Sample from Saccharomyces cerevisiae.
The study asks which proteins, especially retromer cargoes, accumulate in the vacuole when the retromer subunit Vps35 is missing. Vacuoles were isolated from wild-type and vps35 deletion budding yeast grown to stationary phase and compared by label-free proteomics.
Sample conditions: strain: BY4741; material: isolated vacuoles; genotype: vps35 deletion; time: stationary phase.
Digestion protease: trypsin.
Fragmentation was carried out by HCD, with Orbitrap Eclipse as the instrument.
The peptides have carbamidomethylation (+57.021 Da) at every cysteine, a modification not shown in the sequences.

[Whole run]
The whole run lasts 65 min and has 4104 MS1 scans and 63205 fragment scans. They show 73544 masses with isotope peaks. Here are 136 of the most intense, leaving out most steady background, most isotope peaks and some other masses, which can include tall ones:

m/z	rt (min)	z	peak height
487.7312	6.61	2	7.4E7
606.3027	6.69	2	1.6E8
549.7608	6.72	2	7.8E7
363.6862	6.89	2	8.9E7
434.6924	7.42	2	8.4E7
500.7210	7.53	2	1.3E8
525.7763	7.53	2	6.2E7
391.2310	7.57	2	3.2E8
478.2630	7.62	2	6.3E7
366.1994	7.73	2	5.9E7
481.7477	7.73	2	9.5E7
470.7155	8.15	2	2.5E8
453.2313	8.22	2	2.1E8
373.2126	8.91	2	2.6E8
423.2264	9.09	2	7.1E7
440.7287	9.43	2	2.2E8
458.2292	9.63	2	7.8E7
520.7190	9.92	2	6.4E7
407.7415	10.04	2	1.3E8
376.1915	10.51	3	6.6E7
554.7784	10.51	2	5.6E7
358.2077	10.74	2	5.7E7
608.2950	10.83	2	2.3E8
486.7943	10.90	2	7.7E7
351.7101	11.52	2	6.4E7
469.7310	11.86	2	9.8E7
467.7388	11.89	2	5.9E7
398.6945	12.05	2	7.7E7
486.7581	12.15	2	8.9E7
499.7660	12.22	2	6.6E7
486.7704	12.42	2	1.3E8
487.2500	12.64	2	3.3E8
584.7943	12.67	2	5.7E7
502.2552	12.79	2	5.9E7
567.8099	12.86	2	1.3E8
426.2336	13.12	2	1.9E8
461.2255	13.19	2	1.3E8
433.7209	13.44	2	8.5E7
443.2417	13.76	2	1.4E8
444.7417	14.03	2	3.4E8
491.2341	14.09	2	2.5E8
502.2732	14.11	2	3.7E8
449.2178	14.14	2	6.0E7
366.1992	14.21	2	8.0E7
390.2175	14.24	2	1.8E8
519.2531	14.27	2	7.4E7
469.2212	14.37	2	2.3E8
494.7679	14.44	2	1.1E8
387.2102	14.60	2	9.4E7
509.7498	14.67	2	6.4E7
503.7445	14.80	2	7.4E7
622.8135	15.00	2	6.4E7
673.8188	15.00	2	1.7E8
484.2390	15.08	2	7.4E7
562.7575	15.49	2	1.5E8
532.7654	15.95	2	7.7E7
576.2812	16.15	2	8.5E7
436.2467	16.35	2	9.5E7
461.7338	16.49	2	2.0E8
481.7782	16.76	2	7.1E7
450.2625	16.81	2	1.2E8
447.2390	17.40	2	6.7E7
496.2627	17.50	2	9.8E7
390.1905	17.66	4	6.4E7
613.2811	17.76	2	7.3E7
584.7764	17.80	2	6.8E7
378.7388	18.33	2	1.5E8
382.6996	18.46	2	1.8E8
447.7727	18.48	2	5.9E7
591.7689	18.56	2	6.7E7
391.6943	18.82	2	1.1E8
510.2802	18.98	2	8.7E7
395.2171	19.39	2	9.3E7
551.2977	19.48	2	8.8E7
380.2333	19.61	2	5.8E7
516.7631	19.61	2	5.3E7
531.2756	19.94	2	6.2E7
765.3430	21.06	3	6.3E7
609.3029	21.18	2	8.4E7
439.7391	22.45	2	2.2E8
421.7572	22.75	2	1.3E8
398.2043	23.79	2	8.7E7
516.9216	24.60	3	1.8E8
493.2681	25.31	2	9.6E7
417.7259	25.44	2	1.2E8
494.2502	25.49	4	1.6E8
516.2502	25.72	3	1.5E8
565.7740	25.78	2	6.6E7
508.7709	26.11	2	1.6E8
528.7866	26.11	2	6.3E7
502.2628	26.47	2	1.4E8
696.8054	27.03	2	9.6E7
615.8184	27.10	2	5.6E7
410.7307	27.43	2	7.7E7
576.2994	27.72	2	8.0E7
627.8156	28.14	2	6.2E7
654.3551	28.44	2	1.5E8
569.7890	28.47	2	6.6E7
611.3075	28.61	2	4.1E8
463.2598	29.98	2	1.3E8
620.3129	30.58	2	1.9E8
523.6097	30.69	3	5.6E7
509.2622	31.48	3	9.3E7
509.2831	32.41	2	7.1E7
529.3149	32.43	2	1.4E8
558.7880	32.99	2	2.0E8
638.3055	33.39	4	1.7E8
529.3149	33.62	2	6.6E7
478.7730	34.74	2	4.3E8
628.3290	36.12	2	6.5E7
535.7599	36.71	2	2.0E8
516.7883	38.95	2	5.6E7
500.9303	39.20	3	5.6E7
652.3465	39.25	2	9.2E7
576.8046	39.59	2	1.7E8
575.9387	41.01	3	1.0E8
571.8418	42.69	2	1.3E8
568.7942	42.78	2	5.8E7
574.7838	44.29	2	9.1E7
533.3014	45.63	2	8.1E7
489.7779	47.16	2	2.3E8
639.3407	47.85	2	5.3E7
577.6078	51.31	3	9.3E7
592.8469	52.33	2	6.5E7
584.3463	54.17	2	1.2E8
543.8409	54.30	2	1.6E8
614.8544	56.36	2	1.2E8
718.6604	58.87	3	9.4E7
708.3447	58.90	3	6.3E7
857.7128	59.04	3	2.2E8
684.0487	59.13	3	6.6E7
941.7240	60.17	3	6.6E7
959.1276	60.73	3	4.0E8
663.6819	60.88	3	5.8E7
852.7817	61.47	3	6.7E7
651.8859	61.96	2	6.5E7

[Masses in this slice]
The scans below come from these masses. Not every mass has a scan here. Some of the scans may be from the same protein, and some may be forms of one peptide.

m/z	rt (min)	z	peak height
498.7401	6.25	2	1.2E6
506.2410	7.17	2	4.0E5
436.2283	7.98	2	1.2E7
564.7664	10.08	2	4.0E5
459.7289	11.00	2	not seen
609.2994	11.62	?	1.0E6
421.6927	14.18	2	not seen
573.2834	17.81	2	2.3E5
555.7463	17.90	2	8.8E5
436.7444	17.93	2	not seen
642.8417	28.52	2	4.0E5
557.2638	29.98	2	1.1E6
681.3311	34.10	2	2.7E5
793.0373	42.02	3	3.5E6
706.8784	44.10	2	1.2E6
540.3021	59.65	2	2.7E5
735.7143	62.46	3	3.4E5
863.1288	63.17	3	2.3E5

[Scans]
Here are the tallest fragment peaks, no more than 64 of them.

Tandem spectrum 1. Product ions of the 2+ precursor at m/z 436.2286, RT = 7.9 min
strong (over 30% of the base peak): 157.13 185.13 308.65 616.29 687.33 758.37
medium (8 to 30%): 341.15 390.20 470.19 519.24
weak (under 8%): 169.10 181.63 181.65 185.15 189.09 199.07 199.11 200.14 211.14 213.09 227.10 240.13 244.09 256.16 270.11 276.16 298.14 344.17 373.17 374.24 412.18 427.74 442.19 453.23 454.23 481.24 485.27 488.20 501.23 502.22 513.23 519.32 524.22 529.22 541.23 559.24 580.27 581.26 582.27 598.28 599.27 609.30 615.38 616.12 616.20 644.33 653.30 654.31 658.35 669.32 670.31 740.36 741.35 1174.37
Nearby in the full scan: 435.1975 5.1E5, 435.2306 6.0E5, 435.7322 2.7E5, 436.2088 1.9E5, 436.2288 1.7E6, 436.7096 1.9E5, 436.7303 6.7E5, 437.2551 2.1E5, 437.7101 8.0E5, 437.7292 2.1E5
Peak assignments: y5 = 616.29, y6 = 687.33, b2 = 185.13, y7 = 758.37, a2 = 157.13, y5^2 = 308.65, y3 = 390.20, int. PENE = 470.19, y4 = 519.24, int. PEN = 341.15, y5-17 = 599.27, y6^2 = 344.17, y6-18 = 669.32, b3 = 256.16, y5-18 = 598.28, int. PE = 227.10, y3-17 = 373.17, int. APEN = 412.18, y4-18 = 501.23, int. EN = 244.09, y2 = 276.16, int. APE = 298.14, int. PE-28 = 199.11, int. AP = 169.10, y7-18 = 740.36, int. AAP = 240.13, y4-17 = 502.22, y7-17 = 741.35
Call: LAAPENEK (confidence 90%)

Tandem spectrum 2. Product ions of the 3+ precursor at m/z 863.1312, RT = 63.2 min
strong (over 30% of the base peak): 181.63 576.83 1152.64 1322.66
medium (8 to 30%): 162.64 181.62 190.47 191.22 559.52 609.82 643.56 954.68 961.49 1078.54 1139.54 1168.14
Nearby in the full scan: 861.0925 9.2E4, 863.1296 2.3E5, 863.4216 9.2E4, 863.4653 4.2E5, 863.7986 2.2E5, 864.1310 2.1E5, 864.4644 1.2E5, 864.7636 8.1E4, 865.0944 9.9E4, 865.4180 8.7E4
Peak assignments: y10 = 1152.64, y10^2 = 576.83, b12 = 1322.66, b10 = 1078.54
Call: LAHISPMVNDLMIPPELIDDIIK (confidence 60%)
Protein: Vacuolar protein sorting-associated protein 52 (VPS52, P39904), if the peptide is right

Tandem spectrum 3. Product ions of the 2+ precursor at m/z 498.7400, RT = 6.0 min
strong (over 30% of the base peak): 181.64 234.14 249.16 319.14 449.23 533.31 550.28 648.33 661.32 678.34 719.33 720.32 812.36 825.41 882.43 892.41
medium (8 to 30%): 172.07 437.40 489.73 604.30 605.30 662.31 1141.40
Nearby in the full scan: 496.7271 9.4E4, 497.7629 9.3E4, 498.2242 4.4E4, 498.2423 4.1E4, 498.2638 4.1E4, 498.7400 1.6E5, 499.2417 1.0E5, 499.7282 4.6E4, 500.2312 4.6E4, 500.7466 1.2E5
Peak assignments: y6 = 550.28, y7 = 678.34, y7-17 = 661.32, b3 = 319.14, y5 = 449.23, y9 = 882.43, y2 = 234.14, y8 = 825.41, precursor-18^2 = 489.73, b2 = 172.07
Call: NGFQTGSASK (confidence 99%)
Protein: Large ribosomal subunit protein eL37A (RPL37A, P49166)

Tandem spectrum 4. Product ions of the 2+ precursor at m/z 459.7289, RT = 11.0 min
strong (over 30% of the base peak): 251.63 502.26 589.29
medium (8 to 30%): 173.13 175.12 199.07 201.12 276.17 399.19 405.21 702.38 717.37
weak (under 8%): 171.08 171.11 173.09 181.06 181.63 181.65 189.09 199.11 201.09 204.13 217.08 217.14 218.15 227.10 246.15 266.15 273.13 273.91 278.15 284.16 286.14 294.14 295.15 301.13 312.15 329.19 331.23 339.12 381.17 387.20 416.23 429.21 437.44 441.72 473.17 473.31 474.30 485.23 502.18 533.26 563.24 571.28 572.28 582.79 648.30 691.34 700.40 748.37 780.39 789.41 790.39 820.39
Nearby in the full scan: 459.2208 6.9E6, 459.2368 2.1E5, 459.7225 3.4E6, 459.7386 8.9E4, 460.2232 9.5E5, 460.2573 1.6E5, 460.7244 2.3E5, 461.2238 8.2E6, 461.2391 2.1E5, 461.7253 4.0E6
Peak assignments: y4 = 502.26, y5 = 589.29, y4^2 = 251.63, y2 = 276.17, y6 = 702.38, b2-18 = 199.07, int. SL-28 = 173.13, y1 = 175.12, b4-18 = 399.19, y3 = 405.21, int. SL = 201.12, b3-18 = 312.15, y7 = 789.41, a2 = 189.09, b2 = 217.08, y5^2 = 295.15, y4-17 = 485.23, int. PE-28 = 199.11, int. PE = 227.10, y5-18^2 = 286.14, y5-18 = 571.28, y3-18 = 387.20
Call: ESLSPETR (confidence 99%)
Protein: Sterol O-acyltransferase 1 (ARE1, P25628)

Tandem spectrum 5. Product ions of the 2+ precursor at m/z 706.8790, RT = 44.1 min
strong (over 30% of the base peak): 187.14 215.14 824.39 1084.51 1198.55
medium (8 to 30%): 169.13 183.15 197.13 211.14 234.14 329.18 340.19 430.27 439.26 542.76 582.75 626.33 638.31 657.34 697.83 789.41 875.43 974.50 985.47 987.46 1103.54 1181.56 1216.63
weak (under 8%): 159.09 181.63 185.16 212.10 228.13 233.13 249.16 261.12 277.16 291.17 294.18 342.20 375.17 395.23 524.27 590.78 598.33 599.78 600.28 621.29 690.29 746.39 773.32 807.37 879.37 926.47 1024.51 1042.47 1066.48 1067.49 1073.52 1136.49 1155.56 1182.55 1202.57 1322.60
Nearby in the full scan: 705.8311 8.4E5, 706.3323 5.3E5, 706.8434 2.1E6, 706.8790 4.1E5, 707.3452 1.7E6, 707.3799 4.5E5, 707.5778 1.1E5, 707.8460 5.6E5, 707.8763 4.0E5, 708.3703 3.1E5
Peak assignments: y11^2 = 657.34, y9 = 1103.54, y10 = 1216.63, y8 = 974.50, b2 = 197.13, b4 = 439.26, y7 = 875.43, a2 = 169.13, y6 = 746.39, b9 = 1024.51
Call: VPIEVEDEILEK (confidence 90%)
Protein: DNA repair protein RAD33 (RAD33, Q04231)
Likely co-fragmented peptide: TLNPYWNETFK (2+, m/z 706.84): b2 = 215.14, y2 = 294.18, b3 = 329.18, y3 = 395.23, y4 = 524.27, y5 = 638.31, y6 = 824.39, y7 = 987.46, y8 = 1084.51, y9 = 1198.55

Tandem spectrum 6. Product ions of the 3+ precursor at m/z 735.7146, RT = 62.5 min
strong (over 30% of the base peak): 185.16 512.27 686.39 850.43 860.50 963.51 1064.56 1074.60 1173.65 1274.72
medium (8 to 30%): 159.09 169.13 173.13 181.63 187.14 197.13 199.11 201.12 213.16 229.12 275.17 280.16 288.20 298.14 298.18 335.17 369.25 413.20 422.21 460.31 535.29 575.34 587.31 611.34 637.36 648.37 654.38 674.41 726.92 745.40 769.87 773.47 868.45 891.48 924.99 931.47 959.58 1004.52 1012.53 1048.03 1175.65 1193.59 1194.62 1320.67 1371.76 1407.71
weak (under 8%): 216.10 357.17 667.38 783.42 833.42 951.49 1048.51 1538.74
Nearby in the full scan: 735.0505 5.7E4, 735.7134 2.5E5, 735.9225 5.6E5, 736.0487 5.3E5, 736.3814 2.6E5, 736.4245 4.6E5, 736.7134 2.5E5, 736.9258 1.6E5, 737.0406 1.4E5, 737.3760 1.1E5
Peak assignments: y8 = 850.43, a2 = 185.16, y9 = 963.51, y10 = 1064.56, y4 = 422.21, b2 = 213.16, y5 = 535.29, y11 = 1193.59, b9 = 1012.53, b6 = 654.38, y6 = 648.37, y3 = 335.17, b6-17 = 637.36, b7 = 783.42
Call: LVLDNVETQETIDSLISGMK (confidence 99%)
Protein: Nucleoporin NUP145 (NUP145, P49687)

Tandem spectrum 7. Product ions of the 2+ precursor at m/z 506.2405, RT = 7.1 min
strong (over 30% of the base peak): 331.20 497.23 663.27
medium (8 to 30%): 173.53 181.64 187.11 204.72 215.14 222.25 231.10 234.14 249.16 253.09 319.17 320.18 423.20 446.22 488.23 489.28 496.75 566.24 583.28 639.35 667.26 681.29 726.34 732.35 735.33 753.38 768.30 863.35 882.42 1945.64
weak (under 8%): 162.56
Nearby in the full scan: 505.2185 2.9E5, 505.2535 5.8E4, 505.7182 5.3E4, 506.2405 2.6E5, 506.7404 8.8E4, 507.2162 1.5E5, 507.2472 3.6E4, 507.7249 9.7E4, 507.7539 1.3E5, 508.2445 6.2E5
Peak assignments: y3 = 331.20, b6-18 = 663.27, precursor-18^2 = 497.23, y7 = 753.38, y2 = 234.14, y5 = 583.28, b6 = 681.29, y4 = 446.22, y8 = 882.42, int. HD = 253.09, a2 = 231.10
Call: EEGLHDPSK (confidence 99%)
Protein: DNA mismatch repair protein MSH2 (MSH2, P25847)

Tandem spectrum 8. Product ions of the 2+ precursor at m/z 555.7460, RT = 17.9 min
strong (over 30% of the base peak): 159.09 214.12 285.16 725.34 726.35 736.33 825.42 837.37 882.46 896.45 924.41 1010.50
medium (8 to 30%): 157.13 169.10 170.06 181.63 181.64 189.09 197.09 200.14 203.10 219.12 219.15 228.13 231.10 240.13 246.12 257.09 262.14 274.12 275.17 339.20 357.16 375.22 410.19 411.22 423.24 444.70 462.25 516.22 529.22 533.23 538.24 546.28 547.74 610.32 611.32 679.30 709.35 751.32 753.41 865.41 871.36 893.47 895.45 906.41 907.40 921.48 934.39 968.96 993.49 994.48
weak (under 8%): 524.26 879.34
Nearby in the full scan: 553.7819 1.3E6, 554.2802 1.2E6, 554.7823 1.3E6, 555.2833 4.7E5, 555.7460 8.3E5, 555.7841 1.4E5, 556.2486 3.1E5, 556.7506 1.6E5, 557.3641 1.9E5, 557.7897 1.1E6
Peak assignments: immonium W = 159.09, y8 = 837.37, y9 = 924.41, y7 = 736.33, y2 = 262.14, y8-18^2 = 410.19, y6 = 679.30, b2 = 274.12, a2 = 246.12, y3 = 375.22, y4 = 462.25, b3-18 = 357.16
Call: WSTGGCSIDK (confidence 99%)
Protein: Nucleoporin NUP145 (NUP145, P49687)

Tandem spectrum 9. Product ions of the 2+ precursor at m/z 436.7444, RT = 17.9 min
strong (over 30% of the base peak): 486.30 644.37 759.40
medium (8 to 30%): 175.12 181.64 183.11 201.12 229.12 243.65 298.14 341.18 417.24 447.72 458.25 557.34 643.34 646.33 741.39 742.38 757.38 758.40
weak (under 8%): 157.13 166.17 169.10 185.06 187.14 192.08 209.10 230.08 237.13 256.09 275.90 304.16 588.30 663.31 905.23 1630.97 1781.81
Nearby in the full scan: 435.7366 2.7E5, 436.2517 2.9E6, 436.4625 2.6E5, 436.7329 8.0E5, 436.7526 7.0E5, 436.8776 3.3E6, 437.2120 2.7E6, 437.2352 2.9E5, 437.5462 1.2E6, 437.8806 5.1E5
Peak assignments: y6 = 759.40, y5 = 644.37, y1 = 175.12, a2 = 201.12, b2 = 229.12, y3 = 417.24, y6-18 = 741.39, y2 = 304.16
Call: IDLNIER (confidence 98%)
Protein: Factor arrest protein 11 (FAR11, P53917)

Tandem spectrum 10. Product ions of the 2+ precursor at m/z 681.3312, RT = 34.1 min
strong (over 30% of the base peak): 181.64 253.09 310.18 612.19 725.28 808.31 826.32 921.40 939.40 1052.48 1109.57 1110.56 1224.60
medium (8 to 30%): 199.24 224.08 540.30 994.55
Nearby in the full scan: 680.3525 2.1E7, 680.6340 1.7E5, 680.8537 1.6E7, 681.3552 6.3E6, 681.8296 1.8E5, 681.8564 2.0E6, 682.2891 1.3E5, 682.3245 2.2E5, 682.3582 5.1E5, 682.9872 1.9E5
Peak assignments: b8 = 939.40, y2 = 310.18, b9 = 1052.48, b2 = 253.09, y10 = 1224.60, y9 = 1109.57, b8-18 = 921.40, b7 = 826.32, b7-18 = 808.31, b5 = 612.19, b6 = 725.28, y8 = 994.55
Call: HDDEDITLLYK (confidence 99%)
Protein: DNA mismatch repair protein MSH2 (MSH2, P25847)

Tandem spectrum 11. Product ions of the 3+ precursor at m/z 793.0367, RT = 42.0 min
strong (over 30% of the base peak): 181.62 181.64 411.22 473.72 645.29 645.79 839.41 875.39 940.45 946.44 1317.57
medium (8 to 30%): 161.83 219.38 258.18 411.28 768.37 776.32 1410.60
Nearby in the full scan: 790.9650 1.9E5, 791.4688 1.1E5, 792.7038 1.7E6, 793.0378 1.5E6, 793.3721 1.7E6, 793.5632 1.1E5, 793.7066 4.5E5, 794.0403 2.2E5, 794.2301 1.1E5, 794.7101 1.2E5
Peak assignments: none made
Call: unassigned

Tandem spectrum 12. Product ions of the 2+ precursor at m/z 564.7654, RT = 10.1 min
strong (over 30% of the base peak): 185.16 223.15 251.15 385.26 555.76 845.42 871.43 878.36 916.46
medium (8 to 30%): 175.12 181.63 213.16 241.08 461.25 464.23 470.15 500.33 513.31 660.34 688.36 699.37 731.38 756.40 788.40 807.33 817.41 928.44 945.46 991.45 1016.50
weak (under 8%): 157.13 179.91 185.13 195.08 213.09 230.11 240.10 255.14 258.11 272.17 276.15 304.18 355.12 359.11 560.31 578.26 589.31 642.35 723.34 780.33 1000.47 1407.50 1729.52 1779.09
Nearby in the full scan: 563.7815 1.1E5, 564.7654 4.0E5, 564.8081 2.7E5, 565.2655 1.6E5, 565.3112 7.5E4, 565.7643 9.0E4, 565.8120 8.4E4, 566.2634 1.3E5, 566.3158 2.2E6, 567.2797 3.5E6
Peak assignments: precursor-18^2 = 555.76, y3 = 385.26, y8 = 871.43, y7 = 756.40, y4 = 513.31, b2-17 = 241.08, y1 = 175.12, b5-17 = 470.15, y6 = 699.37, y9 = 1000.47, a2 = 230.11, b2 = 258.11, b3-18 = 355.12, y5 = 642.35, b2-18 = 240.10
Call: QEDGGEQPLR (confidence 98%)
Protein: Nucleoporin NUP145 (NUP145, P49687)

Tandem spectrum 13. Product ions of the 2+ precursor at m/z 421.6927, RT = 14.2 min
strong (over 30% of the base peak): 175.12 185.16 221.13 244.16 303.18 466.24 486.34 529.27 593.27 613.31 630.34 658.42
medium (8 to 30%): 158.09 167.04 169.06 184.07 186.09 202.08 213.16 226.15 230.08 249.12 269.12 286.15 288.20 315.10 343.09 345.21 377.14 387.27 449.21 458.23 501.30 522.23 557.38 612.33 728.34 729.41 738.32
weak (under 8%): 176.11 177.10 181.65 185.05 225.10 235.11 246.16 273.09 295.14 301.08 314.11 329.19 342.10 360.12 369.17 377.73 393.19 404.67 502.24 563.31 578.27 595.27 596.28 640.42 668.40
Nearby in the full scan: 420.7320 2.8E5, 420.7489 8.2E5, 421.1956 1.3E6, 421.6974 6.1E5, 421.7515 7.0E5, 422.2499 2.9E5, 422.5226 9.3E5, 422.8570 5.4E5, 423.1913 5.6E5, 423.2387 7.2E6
Peak assignments: y4 = 466.24, y5 = 613.31, y3 = 303.18, y1 = 175.12, b2 = 230.08, y6 = 728.34, a2 = 202.08, y1-17 = 158.09, y4-17 = 449.21, b3 = 377.14, y3-17 = 286.15, y2 = 246.16, b3-17 = 360.12, y5-17 = 596.28
Call: NDFYGAR (confidence 99%)
Protein: Riboflavin kinase (FMN1, Q03778)

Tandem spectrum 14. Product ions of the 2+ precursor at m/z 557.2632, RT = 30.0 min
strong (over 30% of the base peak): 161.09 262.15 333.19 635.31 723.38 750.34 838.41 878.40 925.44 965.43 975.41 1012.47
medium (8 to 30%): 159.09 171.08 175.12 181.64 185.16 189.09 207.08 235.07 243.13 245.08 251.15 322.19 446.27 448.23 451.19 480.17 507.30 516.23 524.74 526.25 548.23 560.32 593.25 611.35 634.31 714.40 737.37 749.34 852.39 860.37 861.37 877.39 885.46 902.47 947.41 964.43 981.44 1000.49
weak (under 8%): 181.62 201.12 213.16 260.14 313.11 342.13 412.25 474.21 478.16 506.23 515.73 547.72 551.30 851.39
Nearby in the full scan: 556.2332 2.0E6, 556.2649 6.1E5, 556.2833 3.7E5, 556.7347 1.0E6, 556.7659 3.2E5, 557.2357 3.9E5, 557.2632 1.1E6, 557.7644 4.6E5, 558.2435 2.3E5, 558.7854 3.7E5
Peak assignments: y7 = 925.44, a2 = 161.09, y5 = 723.38, y2 = 333.19, y6 = 838.41, y8 = 1012.47, b2 = 189.09, immonium W = 159.09, y4 = 560.32, b2-18 = 171.08, int. SDYN = 480.17, y3 = 446.27
Call: TSSDYNLWK (confidence 99%)
Protein: Nucleoporin NUP145 (NUP145, P49687)
Likely co-fragmented peptide: M[Oxidation]SQDWWSR (2+, m/z 556.23): y1 = 175.12, b2 = 235.07, y2 = 262.15, y3 = 448.23, b4 = 478.16, y4 = 634.31, y5 = 749.34, y6 = 877.39, y7 = 964.43

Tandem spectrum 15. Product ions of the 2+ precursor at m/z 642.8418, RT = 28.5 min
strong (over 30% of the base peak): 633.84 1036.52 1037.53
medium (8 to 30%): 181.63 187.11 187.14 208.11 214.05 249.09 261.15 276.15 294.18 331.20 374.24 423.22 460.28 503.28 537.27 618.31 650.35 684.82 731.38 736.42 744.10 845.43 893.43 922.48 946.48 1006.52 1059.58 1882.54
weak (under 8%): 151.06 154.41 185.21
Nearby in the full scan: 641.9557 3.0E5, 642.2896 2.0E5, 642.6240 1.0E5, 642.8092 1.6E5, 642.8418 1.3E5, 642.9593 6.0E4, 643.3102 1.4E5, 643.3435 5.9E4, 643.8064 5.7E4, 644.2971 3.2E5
Peak assignments: precursor-18^2 = 633.84, y8 = 946.48, y5 = 618.31, y2 = 261.15, y7 = 845.43, b8-18 = 893.43, b9-18 = 1006.52, y9 = 1059.58, b2-18 = 208.11, y6 = 731.38, b6-17 = 650.35, y3 = 374.24, b5-17 = 537.27, y4 = 503.28, y7^2 = 423.22
Call: QPLTNIDEINK (confidence 99%)
Protein: DNA mismatch repair protein MSH2 (MSH2, P25847)

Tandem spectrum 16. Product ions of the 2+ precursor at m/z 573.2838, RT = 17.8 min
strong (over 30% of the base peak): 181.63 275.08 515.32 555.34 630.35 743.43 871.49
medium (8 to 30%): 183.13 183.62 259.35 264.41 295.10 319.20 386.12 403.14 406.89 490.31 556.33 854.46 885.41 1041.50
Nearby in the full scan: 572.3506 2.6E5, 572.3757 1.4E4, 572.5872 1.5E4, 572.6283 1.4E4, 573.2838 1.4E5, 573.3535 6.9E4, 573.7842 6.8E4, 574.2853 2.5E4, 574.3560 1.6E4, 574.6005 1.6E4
Peak assignments: y5 = 515.32, y7 = 743.43, y6 = 630.35, y8 = 871.49, b2 = 275.08, y3 = 319.20, b3 = 403.14, y8-17 = 854.46, b3-17 = 386.12
Call: NCQLDPVTAK (confidence 99%)
Protein: DNA mismatch repair protein MSH2 (MSH2, P25847)

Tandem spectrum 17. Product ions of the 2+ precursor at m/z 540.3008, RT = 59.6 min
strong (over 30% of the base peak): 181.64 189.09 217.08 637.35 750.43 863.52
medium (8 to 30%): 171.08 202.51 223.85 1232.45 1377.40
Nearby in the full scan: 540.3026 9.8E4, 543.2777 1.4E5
Peak assignments: y6 = 750.43, y7 = 863.52, y5 = 637.35, a2 = 189.09, b2 = 217.08
Call: TDLLEFLTK (confidence 90%)
Protein: Factor arrest protein 11 (FAR11, P53917)

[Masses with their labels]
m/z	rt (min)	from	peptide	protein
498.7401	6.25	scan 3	NGFQTGSASK	RPL37A
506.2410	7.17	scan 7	EEGLHDPSK	MSH2
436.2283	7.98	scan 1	LAAPENEK	-
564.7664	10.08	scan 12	QEDGGEQPLR	NUP145
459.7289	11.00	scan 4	ESLSPETR	ARE1
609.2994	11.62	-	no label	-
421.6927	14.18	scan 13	NDFYGAR	FMN1
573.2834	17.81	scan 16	NCQLDPVTAK	MSH2
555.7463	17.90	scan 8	WSTGGCSIDK	NUP145
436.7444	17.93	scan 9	IDLNIER	FAR11
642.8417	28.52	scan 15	QPLTNIDEINK	MSH2
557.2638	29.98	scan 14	TSSDYNLWK	NUP145
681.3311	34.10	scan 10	HDDEDITLLYK	MSH2
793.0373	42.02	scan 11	no label	-
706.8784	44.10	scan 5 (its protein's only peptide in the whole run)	VPIEVEDEILEK	RAD33 (rests on one peptide)
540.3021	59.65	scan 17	TDLLEFLTK	FAR11
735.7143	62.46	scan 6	LVLDNVETQETIDSLISGMK	NUP145
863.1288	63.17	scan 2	LAHISPMVNDLMIPPELIDDIIK (uncertain)	VPS52, if the peptide is right

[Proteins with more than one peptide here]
- Scans 6, 8, 12 and 14: 4 peptides of Nucleoporin NUP145 (NUP145, P49687). These scans cover residues 626-635, 833-841, 949-958 and 1228-1247 of its 1317 residues.
- Scans 7, 10, 15 and 16: 4 peptides of DNA mismatch repair protein MSH2 (MSH2, P25847). These scans cover residues 66-75, 360-370, 834-844 and 919-927 of its 964 residues.
- Scans 9 and 17: 2 peptides of Factor arrest protein 11 (FAR11, P53917). These scans cover residues 387-395 and 570-576 of its 953 residues.